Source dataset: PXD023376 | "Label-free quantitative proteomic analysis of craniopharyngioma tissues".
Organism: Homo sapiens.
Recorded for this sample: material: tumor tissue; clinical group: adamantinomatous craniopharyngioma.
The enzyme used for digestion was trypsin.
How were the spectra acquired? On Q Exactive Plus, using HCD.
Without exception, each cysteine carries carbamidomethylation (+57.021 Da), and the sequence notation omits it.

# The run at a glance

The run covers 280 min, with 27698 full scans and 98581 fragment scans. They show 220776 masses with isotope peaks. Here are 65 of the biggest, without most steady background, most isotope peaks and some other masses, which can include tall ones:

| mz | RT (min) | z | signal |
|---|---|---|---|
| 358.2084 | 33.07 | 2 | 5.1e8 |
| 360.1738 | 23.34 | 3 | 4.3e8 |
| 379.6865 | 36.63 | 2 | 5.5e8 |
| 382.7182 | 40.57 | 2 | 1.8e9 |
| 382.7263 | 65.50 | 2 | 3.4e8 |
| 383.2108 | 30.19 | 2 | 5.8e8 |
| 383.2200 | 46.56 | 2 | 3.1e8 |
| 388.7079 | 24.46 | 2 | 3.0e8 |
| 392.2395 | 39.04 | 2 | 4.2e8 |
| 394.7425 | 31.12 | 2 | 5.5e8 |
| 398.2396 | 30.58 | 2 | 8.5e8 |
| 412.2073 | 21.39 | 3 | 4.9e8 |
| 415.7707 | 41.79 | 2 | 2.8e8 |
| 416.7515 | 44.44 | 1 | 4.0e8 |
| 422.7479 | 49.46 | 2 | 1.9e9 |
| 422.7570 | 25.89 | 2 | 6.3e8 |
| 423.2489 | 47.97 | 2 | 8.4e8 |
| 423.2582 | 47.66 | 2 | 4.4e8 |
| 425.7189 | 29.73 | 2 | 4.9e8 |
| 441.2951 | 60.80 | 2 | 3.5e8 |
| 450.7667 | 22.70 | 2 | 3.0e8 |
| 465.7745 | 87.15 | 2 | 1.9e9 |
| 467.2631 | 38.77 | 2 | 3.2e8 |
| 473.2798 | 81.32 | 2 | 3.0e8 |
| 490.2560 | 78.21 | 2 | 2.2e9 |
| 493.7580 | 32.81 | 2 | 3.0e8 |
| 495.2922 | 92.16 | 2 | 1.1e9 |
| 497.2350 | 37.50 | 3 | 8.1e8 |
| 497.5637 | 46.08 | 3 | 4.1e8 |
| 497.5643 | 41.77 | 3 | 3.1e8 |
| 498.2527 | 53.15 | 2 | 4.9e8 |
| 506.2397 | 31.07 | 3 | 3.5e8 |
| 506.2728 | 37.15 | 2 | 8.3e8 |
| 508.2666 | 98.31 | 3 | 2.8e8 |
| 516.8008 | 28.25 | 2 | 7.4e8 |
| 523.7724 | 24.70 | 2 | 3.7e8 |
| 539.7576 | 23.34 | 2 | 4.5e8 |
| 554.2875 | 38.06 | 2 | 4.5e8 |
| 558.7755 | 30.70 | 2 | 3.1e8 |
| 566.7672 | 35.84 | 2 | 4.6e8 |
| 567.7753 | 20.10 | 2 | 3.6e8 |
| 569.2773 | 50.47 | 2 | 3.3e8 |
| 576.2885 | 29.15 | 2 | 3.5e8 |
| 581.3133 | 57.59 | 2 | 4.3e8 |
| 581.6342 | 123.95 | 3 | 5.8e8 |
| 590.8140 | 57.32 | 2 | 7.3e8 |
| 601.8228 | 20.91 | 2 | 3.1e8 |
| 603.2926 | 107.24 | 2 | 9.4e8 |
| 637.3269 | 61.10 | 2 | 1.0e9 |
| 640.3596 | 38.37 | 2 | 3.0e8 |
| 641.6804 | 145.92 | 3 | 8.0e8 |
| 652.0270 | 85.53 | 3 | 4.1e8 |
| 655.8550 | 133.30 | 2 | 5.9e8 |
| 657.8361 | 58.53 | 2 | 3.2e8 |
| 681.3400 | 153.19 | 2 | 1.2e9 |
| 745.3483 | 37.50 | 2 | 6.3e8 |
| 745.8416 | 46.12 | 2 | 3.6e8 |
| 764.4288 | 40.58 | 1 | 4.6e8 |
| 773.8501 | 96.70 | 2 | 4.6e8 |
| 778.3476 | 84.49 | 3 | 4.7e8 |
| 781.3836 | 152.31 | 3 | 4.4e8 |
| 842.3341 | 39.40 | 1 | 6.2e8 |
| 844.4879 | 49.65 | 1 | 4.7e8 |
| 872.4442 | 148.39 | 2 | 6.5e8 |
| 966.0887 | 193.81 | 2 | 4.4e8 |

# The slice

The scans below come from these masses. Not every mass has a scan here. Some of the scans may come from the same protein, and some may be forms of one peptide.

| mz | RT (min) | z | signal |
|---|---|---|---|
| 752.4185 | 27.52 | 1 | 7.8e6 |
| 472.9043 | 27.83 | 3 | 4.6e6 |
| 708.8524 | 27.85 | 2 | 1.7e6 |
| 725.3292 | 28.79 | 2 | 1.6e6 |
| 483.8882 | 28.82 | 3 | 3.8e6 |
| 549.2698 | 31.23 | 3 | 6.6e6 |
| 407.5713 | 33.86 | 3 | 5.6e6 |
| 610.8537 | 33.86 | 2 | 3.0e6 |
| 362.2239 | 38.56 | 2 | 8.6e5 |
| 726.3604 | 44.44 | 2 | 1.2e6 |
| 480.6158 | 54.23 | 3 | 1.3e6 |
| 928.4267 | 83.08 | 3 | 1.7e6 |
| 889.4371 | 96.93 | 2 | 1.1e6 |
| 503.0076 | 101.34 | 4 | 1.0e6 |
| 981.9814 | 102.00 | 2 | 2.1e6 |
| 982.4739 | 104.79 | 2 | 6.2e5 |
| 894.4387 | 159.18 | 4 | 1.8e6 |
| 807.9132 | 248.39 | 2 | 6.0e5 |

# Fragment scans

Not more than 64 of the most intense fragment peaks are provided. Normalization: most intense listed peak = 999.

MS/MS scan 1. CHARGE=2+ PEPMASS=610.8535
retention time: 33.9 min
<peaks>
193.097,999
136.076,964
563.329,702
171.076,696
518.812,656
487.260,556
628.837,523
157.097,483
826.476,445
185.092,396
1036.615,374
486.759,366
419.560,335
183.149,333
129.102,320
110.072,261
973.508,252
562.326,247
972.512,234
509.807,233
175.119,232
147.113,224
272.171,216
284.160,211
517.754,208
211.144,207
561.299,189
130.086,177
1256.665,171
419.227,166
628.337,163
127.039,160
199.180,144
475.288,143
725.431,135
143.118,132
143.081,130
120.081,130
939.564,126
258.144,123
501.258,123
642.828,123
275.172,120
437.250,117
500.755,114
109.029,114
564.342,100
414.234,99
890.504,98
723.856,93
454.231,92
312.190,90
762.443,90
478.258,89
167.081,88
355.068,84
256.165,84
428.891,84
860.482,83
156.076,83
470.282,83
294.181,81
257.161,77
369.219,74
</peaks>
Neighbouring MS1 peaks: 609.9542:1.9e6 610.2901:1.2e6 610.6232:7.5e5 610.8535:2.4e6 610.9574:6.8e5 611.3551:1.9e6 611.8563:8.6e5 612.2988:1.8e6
Best candidate: PSPLTLHTVQK (0.99)
Matched peaks:
<peaks>
193.097,999 none
136.076,964 none
563.329,702 none
171.076,696 none
518.812,656 y9 2+
487.260,556 none
628.837,523 none
157.097,483 a2
826.476,445 y7
185.092,396 b2
1036.615,374 y9
486.759,366 none
419.560,335 none
183.149,333 none
129.102,320 y1-H2O
110.072,261 immonium H
973.508,252 none
562.326,247 y10 2+
972.512,234 none
509.807,233 y9-H2O 2+
175.119,232 none
147.113,224 y1
272.171,216 none
284.160,211 none
517.754,208 none
211.144,207 none
561.299,189 none
130.086,177 y1-NH3
1256.665,171 none
419.227,166 none
628.337,163 none
127.039,160 none
199.180,144 none
475.288,143 y4
725.431,135 y6
143.118,132 none
143.081,130 none
120.081,130 none
939.564,126 y8
258.144,123 y2-NH3
501.258,123 none
642.828,123 none
275.172,120 y2
437.250,117 none
500.755,114 none
109.029,114 none
564.342,100 none
414.234,99 none
890.504,98 none
723.856,93 none
454.231,92 none
312.190,90 int(PLT)
762.443,90 none
478.258,89 none
167.081,88 b2-H2O
355.068,84 none
256.165,84 none
428.891,84 none
860.482,83 none
156.076,83 none
470.282,83 y8 2+
294.181,81 int(PLT-H2O)
257.161,77 y2-H2O
369.219,74 none
</peaks>

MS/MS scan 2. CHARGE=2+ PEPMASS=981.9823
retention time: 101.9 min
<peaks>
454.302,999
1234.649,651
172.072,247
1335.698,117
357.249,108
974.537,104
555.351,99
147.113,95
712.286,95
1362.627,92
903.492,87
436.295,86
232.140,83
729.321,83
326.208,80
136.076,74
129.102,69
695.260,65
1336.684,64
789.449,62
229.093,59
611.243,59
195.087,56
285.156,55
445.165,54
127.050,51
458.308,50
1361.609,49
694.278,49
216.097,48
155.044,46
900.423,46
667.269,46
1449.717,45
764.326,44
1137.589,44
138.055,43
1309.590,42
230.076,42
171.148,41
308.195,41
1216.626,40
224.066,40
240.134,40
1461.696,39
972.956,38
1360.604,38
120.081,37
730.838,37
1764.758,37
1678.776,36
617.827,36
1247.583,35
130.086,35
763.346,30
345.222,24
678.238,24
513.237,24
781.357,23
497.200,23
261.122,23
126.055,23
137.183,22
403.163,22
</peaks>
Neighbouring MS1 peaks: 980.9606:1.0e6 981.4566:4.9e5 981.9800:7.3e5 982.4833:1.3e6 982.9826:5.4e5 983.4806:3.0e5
Best candidate: GNIDNNTPYANSFTPPIK (0.99)
Matched peaks:
<peaks>
454.302,999 y4
1234.649,651 y11
172.072,247 b2
1335.698,117 y12
357.249,108 y3
974.537,104 y9
555.351,99 y5
147.113,95 y1
712.286,95 b7-NH3
1362.627,92 none
903.492,87 y8
436.295,86 y4-H2O
232.140,83 none
729.321,83 b7
326.208,80 none
136.076,74 immonium Y
129.102,69 y1-H2O
695.260,65 none
1336.684,64 none
789.449,62 y7
229.093,59 int(NN)
611.243,59 b6-NH3
195.087,56 none
285.156,55 b3
445.165,54 int(DNNT)
127.050,51 none
458.308,50 none
1361.609,49 none
694.278,49 none
216.097,48 int(NT)
155.044,46 b2-NH3
900.423,46 none
667.269,46 none
1449.717,45 none
764.326,44 none
1137.589,44 y10
138.055,43 none
1309.590,42 none
230.076,42 int(DN)
171.148,41 none
308.195,41 int(PPI)
1216.626,40 y11-H2O
224.066,40 none
240.134,40 none
1461.696,39 none
972.956,38 none
1360.604,38 none
120.081,37 immonium F
730.838,37 none
1764.758,37 none
1678.776,36 none
617.827,36 y11 2+
1247.583,35 none
130.086,35 y1-NH3
763.346,30 none
345.222,24 none
678.238,24 none
513.237,24 none
781.357,23 none
497.200,23 b5-NH3
261.122,23 int(PY)
126.055,23 none
137.183,22 none
403.163,22 none
</peaks>

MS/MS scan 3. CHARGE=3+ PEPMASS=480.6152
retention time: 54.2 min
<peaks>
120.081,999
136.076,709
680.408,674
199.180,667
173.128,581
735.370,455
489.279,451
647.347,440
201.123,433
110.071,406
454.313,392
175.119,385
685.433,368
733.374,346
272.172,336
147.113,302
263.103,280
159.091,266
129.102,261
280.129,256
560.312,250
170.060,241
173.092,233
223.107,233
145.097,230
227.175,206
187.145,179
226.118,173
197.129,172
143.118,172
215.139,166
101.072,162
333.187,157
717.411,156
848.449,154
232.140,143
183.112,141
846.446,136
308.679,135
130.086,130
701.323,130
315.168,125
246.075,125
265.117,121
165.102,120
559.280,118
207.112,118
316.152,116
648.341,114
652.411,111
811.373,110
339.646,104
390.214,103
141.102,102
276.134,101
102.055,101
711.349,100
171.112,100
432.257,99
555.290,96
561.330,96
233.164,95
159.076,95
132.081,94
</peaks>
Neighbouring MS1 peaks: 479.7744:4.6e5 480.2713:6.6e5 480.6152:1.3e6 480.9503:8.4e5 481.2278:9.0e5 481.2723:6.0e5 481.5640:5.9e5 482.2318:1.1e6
Best candidate: RVVVPELSAGVASR (0.99)
Matched peaks:
<peaks>
120.081,999 b2-NH3 2+
136.076,709 none
680.408,674 b6
199.180,667 none
173.128,581 none
735.370,455 none
489.279,451 y5
647.347,440 y7
201.123,433 none
110.071,406 none
454.313,392 b4
175.119,385 y1
685.433,368 none
733.374,346 none
272.172,336 none
147.113,302 none
263.103,280 none
159.091,266 none
129.102,261 none
280.129,256 none
560.312,250 y6
170.060,241 none
173.092,233 none
223.107,233 none
145.097,230 none
227.175,206 none
187.145,179 none
226.118,173 none
197.129,172 none
143.118,172 none
215.139,166 none
101.072,162 none
333.187,157 y3
717.411,156 none
848.449,154 none
232.140,143 none
183.112,141 none
846.446,136 none
308.679,135 none
130.086,130 none
701.323,130 none
315.168,125 y7-H2O 2+
246.075,125 none
265.117,121 none
165.102,120 none
559.280,118 none
207.112,118 none
316.152,116 none
648.341,114 none
652.411,111 a6
811.373,110 none
339.646,104 none
390.214,103 none
141.102,102 none
276.134,101 none
102.055,101 immonium E
711.349,100 none
171.112,100 none
432.257,99 y4
555.290,96 none
561.330,96 none
233.164,95 none
159.076,95 none
132.081,94 none
</peaks>

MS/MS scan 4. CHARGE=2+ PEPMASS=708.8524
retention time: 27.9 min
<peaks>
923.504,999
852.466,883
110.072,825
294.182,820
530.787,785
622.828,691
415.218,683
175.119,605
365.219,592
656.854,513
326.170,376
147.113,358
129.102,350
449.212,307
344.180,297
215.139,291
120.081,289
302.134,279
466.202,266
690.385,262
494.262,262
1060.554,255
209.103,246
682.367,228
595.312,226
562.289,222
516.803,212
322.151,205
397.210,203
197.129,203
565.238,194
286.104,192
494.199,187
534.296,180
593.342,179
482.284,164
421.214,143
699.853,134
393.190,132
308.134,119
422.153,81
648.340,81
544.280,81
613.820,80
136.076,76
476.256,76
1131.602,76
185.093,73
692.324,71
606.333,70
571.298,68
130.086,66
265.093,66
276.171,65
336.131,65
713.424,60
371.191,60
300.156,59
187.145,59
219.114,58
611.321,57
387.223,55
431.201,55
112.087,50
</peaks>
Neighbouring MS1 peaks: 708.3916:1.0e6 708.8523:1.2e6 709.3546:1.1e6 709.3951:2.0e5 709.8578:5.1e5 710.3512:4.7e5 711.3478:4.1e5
Best candidate: GDP(ox)AHAGLAELGHR (0.90)
Matched peaks:
<peaks>
923.504,999 y9
852.466,883 y8
110.072,825 immonium H
294.182,820 none
530.787,785 y10 2+
622.828,691 y12 2+
415.218,683 none
175.119,605 y1
365.219,592 none
656.854,513 none
326.170,376 none
147.113,358 none
129.102,350 none
449.212,307 none
344.180,297 none
215.139,291 none
120.081,289 none
302.134,279 none
466.202,266 a5
690.385,262 none
494.262,262 none
1060.554,255 y10
209.103,246 none
682.367,228 y6
595.312,226 none
562.289,222 none
516.803,212 none
322.151,205 int(P(ox)AH)
397.210,203 none
197.129,203 none
565.238,194 b6
286.104,192 b3
494.199,187 b5
534.296,180 none
593.342,179 none
482.284,164 y4
421.214,143 none
699.853,134 prec-H2O 2+
393.190,132 int(P(ox)AHA)
308.134,119 none
422.153,81 none
648.340,81 none
544.280,81 none
613.820,80 y12-H2O 2+
136.076,76 none
476.256,76 none
1131.602,76 y11
185.093,73 none
692.324,71 none
606.333,70 none
571.298,68 none
130.086,66 none
265.093,66 none
276.171,65 none
336.131,65 none
713.424,60 none
371.191,60 int(GLAE)
300.156,59 int(ELG)
187.145,59 none
219.114,58 none
611.321,57 y5
387.223,55 none
431.201,55 none
112.087,50 immonium R-NH3
</peaks>

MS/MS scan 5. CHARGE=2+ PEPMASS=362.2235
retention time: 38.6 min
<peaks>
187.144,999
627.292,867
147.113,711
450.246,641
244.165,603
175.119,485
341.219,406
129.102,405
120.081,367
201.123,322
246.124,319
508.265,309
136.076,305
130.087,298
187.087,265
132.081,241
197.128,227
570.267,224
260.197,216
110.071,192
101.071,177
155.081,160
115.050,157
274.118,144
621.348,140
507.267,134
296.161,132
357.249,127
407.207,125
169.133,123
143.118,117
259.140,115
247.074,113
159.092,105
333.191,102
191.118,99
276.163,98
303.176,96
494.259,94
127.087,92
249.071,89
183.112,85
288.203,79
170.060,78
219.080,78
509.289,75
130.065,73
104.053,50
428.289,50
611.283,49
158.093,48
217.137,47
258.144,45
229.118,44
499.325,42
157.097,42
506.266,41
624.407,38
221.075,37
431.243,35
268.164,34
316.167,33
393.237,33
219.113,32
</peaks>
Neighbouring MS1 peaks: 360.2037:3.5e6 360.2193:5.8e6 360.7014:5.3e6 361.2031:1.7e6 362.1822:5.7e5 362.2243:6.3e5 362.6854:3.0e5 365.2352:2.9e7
Best candidate: VGLAPAVP (0.75)
Matched peaks:
<peaks>
187.144,999 none
627.292,867 none
147.113,711 none
450.246,641 none
244.165,603 none
175.119,485 none
341.219,406 b4
129.102,405 a2
120.081,367 none
201.123,322 none
246.124,319 none
508.265,309 none
136.076,305 none
130.087,298 none
187.087,265 none
132.081,241 none
197.128,227 y2-H2O
570.267,224 none
260.197,216 none
110.071,192 none
101.071,177 none
155.081,160 none
115.050,157 none
274.118,144 none
621.348,140 none
507.267,134 none
296.161,132 none
357.249,127 none
407.207,125 none
169.133,123 none
143.118,117 none
259.140,115 none
247.074,113 none
159.092,105 none
333.191,102 none
191.118,99 none
276.163,98 none
303.176,96 none
494.259,94 none
127.087,92 none
249.071,89 none
183.112,85 none
288.203,79 none
170.060,78 none
219.080,78 none
509.289,75 none
130.065,73 none
104.053,50 none
428.289,50 none
611.283,49 none
158.093,48 none
217.137,47 none
258.144,45 none
229.118,44 none
499.325,42 none
157.097,42 b2
506.266,41 none
624.407,38 none
221.075,37 none
431.243,35 none
268.164,34 y3-H2O
316.167,33 none
393.237,33 none
219.113,32 none
</peaks>

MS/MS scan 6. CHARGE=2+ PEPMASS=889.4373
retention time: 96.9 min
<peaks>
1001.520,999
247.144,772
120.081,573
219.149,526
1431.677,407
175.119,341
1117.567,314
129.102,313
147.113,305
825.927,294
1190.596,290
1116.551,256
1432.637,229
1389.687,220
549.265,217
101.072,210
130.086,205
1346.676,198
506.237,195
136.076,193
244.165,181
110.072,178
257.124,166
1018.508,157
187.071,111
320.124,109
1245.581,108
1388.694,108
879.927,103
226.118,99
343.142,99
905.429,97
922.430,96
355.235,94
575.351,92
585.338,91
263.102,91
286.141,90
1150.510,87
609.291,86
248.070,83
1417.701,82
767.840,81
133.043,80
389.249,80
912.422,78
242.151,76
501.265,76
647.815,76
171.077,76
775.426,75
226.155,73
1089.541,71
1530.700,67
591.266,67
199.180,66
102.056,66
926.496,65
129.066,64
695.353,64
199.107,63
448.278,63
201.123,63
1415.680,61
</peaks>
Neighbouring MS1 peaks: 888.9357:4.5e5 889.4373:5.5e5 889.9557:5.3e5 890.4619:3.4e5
Best candidate: CSIAGVTYGHFPELAR (0.95)
Matched peaks:
<peaks>
1001.520,999 none
247.144,772 none
120.081,573 immonium F
219.149,526 none
1431.677,407 none
175.119,341 y1
1117.567,314 none
129.102,313 none
147.113,305 none
825.927,294 none
1190.596,290 y10
1116.551,256 none
1432.637,229 none
1389.687,220 none
549.265,217 none
101.072,210 none
130.086,205 none
1346.676,198 y12
506.237,195 none
136.076,193 immonium Y
244.165,181 none
110.072,178 immonium H
257.124,166 none
1018.508,157 none
187.071,111 none
320.124,109 none
1245.581,108 none
1388.694,108 none
879.927,103 none
226.118,99 none
343.142,99 b3-H2O
905.429,97 none
922.430,96 none
355.235,94 none
575.351,92 none
585.338,91 y5
263.102,91 none
286.141,90 none
1150.510,87 none
609.291,86 none
248.070,83 b2
1417.701,82 y13
767.840,81 none
133.043,80 a1
389.249,80 none
912.422,78 none
242.151,76 int(IAG)
501.265,76 none
647.815,76 none
171.077,76 none
775.426,75 none
226.155,73 none
1089.541,71 y9
1530.700,67 none
591.266,67 none
199.180,66 none
102.056,66 immonium E
926.496,65 y8
129.066,64 none
695.353,64 none
199.107,63 none
448.278,63 none
201.123,63 none
1415.680,61 none
</peaks>
Likely also present: VFVGEEDPEAESVTLR (2+), giving b2 247.14, y3 389.25, y5 575.35, y7 775.43, y9 1001.52, y10 1116.55

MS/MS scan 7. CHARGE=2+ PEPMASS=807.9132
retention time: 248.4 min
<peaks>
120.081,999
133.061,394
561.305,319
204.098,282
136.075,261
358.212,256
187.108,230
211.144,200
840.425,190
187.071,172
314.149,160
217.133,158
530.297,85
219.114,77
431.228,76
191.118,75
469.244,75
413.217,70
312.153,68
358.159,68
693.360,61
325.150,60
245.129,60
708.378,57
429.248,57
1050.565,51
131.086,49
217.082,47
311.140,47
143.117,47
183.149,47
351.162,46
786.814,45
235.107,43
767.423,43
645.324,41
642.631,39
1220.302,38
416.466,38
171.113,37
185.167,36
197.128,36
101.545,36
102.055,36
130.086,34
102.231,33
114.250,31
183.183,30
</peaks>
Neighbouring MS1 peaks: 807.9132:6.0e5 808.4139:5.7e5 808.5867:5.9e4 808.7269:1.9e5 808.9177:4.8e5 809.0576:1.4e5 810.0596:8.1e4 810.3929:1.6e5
Best candidate: DVPFSVVYFPLFAN (0.99)
Matched peaks:
<peaks>
120.081,999 immonium F
133.061,394 y1
561.305,319 y5
204.098,282 y2
136.075,261 immonium Y
358.212,256 int(FPL)
187.108,230 a2
211.144,200 int(PL)
840.425,190 none
187.071,172 y2-NH3
314.149,160 none
217.133,158 int(PF-CO)
530.297,85 int(PFSVV)
219.114,77 int(FA)
431.228,76 int(VPFS)
191.118,75 int(FA-CO)
469.244,75 none
413.217,70 none
312.153,68 b3
358.159,68 none
693.360,61 int(PFSVVY)
325.150,60 none
245.129,60 int(PF)
708.378,57 y6
429.248,57 int(PLFA)
1050.565,51 none
131.086,49 none
217.082,47 none
311.140,47 int(YF)
143.117,47 none
183.149,47 int(PL-CO)
351.162,46 y3
786.814,45 none
235.107,43 int(FS)
767.423,43 none
645.324,41 b6
642.631,39 none
1220.302,38 none
416.466,38 none
171.113,37 none
185.167,36 none
197.128,36 int(VP)
101.545,36 none
102.055,36 none
130.086,34 none
102.231,33 none
114.250,31 none
183.183,30 none
</peaks>

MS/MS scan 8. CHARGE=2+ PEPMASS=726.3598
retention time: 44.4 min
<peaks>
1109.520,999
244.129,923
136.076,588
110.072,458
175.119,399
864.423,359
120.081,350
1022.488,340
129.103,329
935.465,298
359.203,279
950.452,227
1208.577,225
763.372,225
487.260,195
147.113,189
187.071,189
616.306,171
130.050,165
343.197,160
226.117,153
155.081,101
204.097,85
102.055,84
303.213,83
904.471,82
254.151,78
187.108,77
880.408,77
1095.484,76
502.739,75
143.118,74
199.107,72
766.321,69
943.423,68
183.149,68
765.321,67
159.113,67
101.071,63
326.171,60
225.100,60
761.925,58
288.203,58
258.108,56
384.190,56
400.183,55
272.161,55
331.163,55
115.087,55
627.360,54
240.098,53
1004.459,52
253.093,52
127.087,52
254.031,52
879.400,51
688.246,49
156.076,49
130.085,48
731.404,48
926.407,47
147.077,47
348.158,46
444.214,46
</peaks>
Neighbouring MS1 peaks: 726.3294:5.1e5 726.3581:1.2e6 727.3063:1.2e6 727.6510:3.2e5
Best candidate: SGVVSSATFEQPSR (0.99)
Matched peaks:
<peaks>
1109.520,999 y10
244.129,923 b3
136.076,588 none
110.072,458 none
175.119,399 y1
864.423,359 y7
120.081,350 immonium F
1022.488,340 y9
129.103,329 none
935.465,298 y8
359.203,279 y3
950.452,227 none
1208.577,225 y11
763.372,225 y6
487.260,195 y4
147.113,189 none
187.071,189 none
616.306,171 y5
130.050,165 none
343.197,160 b4
226.117,153 b3-H2O
155.081,101 none
204.097,85 none
102.055,84 immonium E
303.213,83 none
904.471,82 none
254.151,78 none
187.108,77 int(VS)
880.408,77 none
1095.484,76 none
502.739,75 y9-H2O 2+
143.118,74 none
199.107,72 none
766.321,69 none
943.423,68 none
183.149,68 none
765.321,67 none
159.113,67 int(VS-CO)
101.071,63 immonium Q
326.171,60 none
225.100,60 none
761.925,58 none
288.203,58 none
258.108,56 int(EQ)
384.190,56 none
400.183,55 none
272.161,55 none
331.163,55 none
115.087,55 none
627.360,54 none
240.098,53 int(EQ-H2O)
1004.459,52 none
253.093,52 none
127.087,52 none
254.031,52 none
879.400,51 none
688.246,49 none
156.076,49 none
130.085,48 none
731.404,48 none
926.407,47 none
147.077,47 none
348.158,46 none
444.214,46 none
</peaks>

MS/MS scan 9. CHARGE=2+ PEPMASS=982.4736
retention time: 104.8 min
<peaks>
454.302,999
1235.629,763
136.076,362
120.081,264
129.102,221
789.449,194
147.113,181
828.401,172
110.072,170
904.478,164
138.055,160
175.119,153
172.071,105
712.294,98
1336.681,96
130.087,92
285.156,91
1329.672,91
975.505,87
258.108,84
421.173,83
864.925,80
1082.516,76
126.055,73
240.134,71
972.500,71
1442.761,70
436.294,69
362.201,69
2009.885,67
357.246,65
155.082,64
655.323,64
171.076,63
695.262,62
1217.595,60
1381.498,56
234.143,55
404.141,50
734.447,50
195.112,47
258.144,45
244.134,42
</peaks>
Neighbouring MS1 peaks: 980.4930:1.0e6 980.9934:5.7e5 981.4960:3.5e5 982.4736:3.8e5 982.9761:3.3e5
Against scan 2, the neutral mass is about 0.98 Da heavier. Recurring here: that scan's b2, b3, y1, y3, y4 and y7. Shifted by that mass: that scan's y8 to 904.48, y9 to 975.51, y11 to 1235.63, y12 to 1336.68.
Best candidate: GNIDNNTPYAN(deam)SFTPPIK (0.99)
Matched peaks:
<peaks>
454.302,999 y4
1235.629,763 y11
136.076,362 immonium Y
120.081,264 immonium F
129.102,221 y1-H2O
789.449,194 y7
147.113,181 y1
828.401,172 none
110.072,170 none
904.478,164 y8
138.055,160 none
175.119,153 none
172.071,105 b2
712.294,98 b7-NH3
1336.681,96 y12
130.087,92 y1-NH3
285.156,91 b3
1329.672,91 none
975.505,87 y9
258.108,84 none
421.173,83 int(AN(deam)SF)
864.925,80 none
1082.516,76 none
126.055,73 none
240.134,71 none
972.500,71 none
1442.761,70 none
436.294,69 y4-H2O
362.201,69 none
2009.885,67 none
357.246,65 y3
155.082,64 none
655.323,64 none
171.076,63 none
695.262,62 none
1217.595,60 none
1381.498,56 none
234.143,55 none
404.141,50 none
734.447,50 none
195.112,47 int(PP)
258.144,45 none
244.134,42 none
</peaks>

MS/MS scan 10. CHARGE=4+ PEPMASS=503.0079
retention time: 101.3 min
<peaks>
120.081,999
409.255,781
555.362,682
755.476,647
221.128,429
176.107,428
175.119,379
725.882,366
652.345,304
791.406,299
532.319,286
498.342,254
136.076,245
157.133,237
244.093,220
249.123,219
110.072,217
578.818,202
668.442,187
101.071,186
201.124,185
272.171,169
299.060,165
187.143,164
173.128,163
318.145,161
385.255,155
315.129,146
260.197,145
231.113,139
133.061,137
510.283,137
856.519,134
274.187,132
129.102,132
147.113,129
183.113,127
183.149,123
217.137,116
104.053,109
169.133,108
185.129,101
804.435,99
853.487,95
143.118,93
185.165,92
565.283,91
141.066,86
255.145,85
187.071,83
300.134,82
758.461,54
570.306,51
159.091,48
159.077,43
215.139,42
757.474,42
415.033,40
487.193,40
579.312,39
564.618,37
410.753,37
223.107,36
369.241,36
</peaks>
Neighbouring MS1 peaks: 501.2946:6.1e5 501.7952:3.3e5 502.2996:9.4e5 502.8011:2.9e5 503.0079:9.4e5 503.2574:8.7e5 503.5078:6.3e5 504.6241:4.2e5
Best candidate: IADQMFFHSDYRPLIR (0.99)
Matched peaks:
<peaks>
120.081,999 immonium F
409.255,781 y6 2+
555.362,682 none
755.476,647 none
221.128,429 none
176.107,428 none
175.119,379 y1
725.882,366 y11 2+
652.345,304 y10 2+
791.406,299 y12 2+
532.319,286 none
498.342,254 y4
136.076,245 immonium Y
157.133,237 a2
244.093,220 none
249.123,219 none
110.072,217 immonium H
578.818,202 y9 2+
668.442,187 none
101.071,186 immonium Q
201.124,185 none
272.171,169 none
299.060,165 none
187.143,164 none
173.128,163 none
318.145,161 none
385.255,155 none
315.129,146 int(ADQ)
260.197,145 none
231.113,139 none
133.061,137 none
510.283,137 y8 2+
856.519,134 none
274.187,132 none
129.102,132 none
147.113,129 none
183.113,127 none
183.149,123 none
217.137,116 none
104.053,109 immonium M
169.133,108 none
185.129,101 b2
804.435,99 none
853.487,95 none
143.118,93 none
185.165,92 none
565.283,91 none
141.066,86 none
255.145,85 none
187.071,83 none
300.134,82 none
758.461,54 none
570.306,51 y9-NH3 2+
159.091,48 none
159.077,43 none
215.139,42 none
757.474,42 none
415.033,40 none
487.193,40 int(FHSD)
579.312,39 none
564.618,37 none
410.753,37 none
223.107,36 none
369.241,36 none
</peaks>

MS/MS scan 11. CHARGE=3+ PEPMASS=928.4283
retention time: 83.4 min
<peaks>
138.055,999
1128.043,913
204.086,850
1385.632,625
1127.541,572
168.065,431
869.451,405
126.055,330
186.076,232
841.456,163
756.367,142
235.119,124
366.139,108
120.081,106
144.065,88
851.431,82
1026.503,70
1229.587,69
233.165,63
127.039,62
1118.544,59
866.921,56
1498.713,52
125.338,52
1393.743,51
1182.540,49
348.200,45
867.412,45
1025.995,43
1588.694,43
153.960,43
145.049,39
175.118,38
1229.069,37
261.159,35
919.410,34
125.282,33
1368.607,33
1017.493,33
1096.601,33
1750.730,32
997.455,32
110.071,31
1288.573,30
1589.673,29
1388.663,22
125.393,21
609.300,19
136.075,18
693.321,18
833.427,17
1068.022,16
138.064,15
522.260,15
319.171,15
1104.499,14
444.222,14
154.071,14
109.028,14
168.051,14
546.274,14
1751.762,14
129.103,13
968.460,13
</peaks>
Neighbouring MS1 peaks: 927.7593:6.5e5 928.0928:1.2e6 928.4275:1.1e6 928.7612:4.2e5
Best candidate: FLSSSPHLPPSSYFN(HexNAc2Hex2)ASGR isolated at M+2 (0.90)
Matched peaks:
<peaks>
138.055,999 ox HexNAc fragment
1128.043,913 Y1 2+ isotope
204.086,850 ox HexNAc
1385.632,625 none
1127.541,572 Y1 2+
168.065,431 ox HexNAc-2H2O
869.451,405 b8
126.055,330 none
186.076,232 ox HexNAc-H2O
841.456,163 a8
756.367,142 b7
235.119,124 int(PH)
366.139,108 ox HexHexNAc
120.081,106 immonium F
144.065,88 ox HexNAc fragment
851.431,82 b8-H2O
1026.503,70 Y0 2+ isotope
1229.587,69 none
233.165,63 a2
127.039,62 none
1118.544,59 none
866.921,56 b16 2+
1498.713,52 none
125.338,52 none
1393.743,51 none
1182.540,49 y11
348.200,45 int(PHL)
867.412,45 none
1025.995,43 Y0 2+
1588.694,43 none
153.960,43 none
145.049,39 none
175.118,38 y1
1229.069,37 Y2 2+
261.159,35 b2
919.410,34 none
125.282,33 none
1368.607,33 none
1017.493,33 none
1096.601,33 none
1750.730,32 none
997.455,32 none
110.071,31 immonium H
1288.573,30 none
1589.673,29 none
1388.663,22 none
125.393,21 none
609.300,19 none
136.075,18 immonium Y
693.321,18 none
833.427,17 none
1068.022,16 none
138.064,15 none
522.260,15 b5
319.171,15 y3
1104.499,14 none
444.222,14 none
154.071,14 none
109.028,14 none
168.051,14 none
546.274,14 none
1751.762,14 none
129.103,13 none
968.460,13 none
</peaks>

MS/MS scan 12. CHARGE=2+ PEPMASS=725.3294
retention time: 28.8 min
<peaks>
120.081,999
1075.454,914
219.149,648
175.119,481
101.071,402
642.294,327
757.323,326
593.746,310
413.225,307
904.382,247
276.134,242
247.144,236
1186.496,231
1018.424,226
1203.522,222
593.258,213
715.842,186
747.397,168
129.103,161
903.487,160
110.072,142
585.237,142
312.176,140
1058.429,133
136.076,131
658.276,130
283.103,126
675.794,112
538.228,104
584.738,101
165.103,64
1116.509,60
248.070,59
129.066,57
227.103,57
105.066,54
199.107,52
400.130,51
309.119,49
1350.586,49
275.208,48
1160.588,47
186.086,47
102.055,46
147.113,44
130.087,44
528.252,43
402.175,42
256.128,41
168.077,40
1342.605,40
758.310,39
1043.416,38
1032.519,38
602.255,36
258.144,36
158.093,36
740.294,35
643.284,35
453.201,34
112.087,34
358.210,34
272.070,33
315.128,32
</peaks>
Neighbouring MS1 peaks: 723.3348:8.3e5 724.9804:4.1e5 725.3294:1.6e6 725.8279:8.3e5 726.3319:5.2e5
Best candidate: VFQGNFDNDTHR (0.99)
Matched peaks:
<peaks>
120.081,999 immonium F
1075.454,914 y9
219.149,648 a2
175.119,481 y1
101.071,402 immonium Q
642.294,327 y5
757.323,326 y6
593.746,310 y10-NH3 2+
413.225,307 y3
904.382,247 y7
276.134,242 int(FQ)
247.144,236 b2
1186.496,231 y10-NH3
1018.424,226 y8
1203.522,222 y10
593.258,213 y10-H2O 2+
715.842,186 none
747.397,168 none
129.103,161 none
903.487,160 none
110.072,142 immonium H
585.237,142 none
312.176,140 y2
1058.429,133 y9-NH3
136.076,131 none
658.276,130 none
283.103,126 none
675.794,112 y11 2+
538.228,104 y9 2+
584.738,101 none
165.103,64 none
1116.509,60 none
248.070,59 none
129.066,57 none
227.103,57 none
105.066,54 none
199.107,52 none
400.130,51 none
309.119,49 none
1350.586,49 y11
275.208,48 none
1160.588,47 none
186.086,47 int(QG)
102.055,46 none
147.113,44 none
130.087,44 none
528.252,43 y4
402.175,42 none
256.128,41 none
168.077,40 none
1342.605,40 none
758.310,39 none
1043.416,38 none
1032.519,38 none
602.255,36 y10 2+
258.144,36 none
158.093,36 y1-NH3
740.294,35 y6-NH3
643.284,35 none
453.201,34 none
112.087,34 immonium R-NH3
358.210,34 none
272.070,33 none
315.128,32 none
</peaks>

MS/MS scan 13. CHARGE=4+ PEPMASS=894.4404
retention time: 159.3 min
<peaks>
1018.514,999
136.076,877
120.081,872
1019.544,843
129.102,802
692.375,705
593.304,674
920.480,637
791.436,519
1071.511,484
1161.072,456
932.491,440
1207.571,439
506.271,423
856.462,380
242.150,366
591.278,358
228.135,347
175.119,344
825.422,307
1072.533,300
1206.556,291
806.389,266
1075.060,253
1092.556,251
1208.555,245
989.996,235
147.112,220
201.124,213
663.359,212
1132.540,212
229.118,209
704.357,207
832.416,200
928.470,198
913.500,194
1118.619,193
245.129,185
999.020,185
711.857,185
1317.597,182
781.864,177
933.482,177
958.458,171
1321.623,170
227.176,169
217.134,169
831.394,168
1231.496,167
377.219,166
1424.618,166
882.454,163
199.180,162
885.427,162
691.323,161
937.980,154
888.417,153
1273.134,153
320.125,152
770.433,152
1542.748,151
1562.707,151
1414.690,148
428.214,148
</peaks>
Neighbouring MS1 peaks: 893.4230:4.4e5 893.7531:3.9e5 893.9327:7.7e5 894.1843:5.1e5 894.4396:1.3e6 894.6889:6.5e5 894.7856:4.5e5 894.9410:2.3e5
Best candidate: KAALSWSNGNGTASCRVLLESIGSHEELTQDSR isolated at M+1 (0.35)
Matched peaks:
<peaks>
1018.514,999 none
136.076,877 none
120.081,872 none
1019.544,843 none
129.102,802 none
692.375,705 none
593.304,674 none
920.480,637 none
791.436,519 none
1071.511,484 none
1161.072,456 none
932.491,440 none
1207.571,439 none
506.271,423 none
856.462,380 none
242.150,366 none
591.278,358 none
228.135,347 none
175.119,344 y1
825.422,307 none
1072.533,300 none
1206.556,291 none
806.389,266 none
1075.060,253 none
1092.556,251 none
1208.555,245 none
989.996,235 none
147.112,220 none
201.124,213 none
663.359,212 none
1132.540,212 none
229.118,209 none
704.357,207 none
832.416,200 none
928.470,198 b18-H2O 2+
913.500,194 none
1118.619,193 none
245.129,185 y2-NH3
999.020,185 none
711.857,185 none
1317.597,182 none
781.864,177 none
933.482,177 none
958.458,171 none
1321.623,170 y24-NH3 2+
227.176,169 none
217.134,169 none
831.394,168 b16 2+
1231.496,167 none
377.219,166 none
1424.618,166 none
882.454,163 none
199.180,162 none
885.427,162 none
691.323,161 none
937.980,154 none
888.417,153 none
1273.134,153 y23 2+
320.125,152 none
770.433,152 none
1542.748,151 none
1562.707,151 none
1414.690,148 none
428.214,148 none
</peaks>

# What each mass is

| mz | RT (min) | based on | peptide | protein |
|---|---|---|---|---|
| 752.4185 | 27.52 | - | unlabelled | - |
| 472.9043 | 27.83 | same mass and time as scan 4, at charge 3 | GDP(ox)AHAGLAELGHR | PBXIP1 |
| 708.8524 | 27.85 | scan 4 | GDP(ox)AHAGLAELGHR | PBXIP1 |
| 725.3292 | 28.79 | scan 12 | VFQGNFDNDTHR | EDIL3 |
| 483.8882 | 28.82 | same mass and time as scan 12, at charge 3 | VFQGNFDNDTHR | EDIL3 |
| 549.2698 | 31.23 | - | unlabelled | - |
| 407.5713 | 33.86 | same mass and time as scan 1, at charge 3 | PSPLTLHTVQK | TPP1 |
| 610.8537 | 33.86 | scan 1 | PSPLTLHTVQK | TPP1 |
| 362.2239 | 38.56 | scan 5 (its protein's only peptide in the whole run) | VGLAPAVP (uncertain) | CTSE, if the peptide is right (rests on one peptide) |
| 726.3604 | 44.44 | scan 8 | SGVVSSATFEQPSR | PGS1 |
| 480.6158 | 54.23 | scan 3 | RVVVPELSAGVASR | PHIP |
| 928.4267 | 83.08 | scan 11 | FLSSSPHLPPSSYFN(HexNAc2Hex2)ASGR isolated at M+2 | TPP1 |
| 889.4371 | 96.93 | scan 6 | CSIAGVTYGHFPELAR | ATP8A2 |
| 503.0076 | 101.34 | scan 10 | IADQMFFHSDYRPLIR | PHIP |
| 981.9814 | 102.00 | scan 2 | GNIDNNTPYANSFTPPIK | EDIL3 |
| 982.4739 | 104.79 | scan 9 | GNIDNNTPYAN(deam)SFTPPIK | EDIL3 |
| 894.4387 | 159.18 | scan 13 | KAALSWSNGNGTASCRVLLESIGSHEELTQDSR isolated at M+1 (only a guess) | PTPRJ, if the peptide is right |
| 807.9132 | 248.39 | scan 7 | DVPFSVVYFPLFAN | SLC25A22 |

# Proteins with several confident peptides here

- Scans 1 and 11: 2 peptides of Tripeptidyl-peptidase 1 (TPP1, O14773). These scans cover residues 91-101 and 429-447 of its 563 residues.
- Scans 2, 9 and 12: 2 peptides of EGF-like repeat and discoidin I-like domain-containing protein 3 (EDIL3, O43854). These scans cover residues 273-290 and 432-443 of its 480 residues.
- Scans 3 and 10: 2 peptides of PH-interacting protein (PHIP, Q8WWQ0). These scans cover residues 552-567 and 722-735 of its 1821 residues.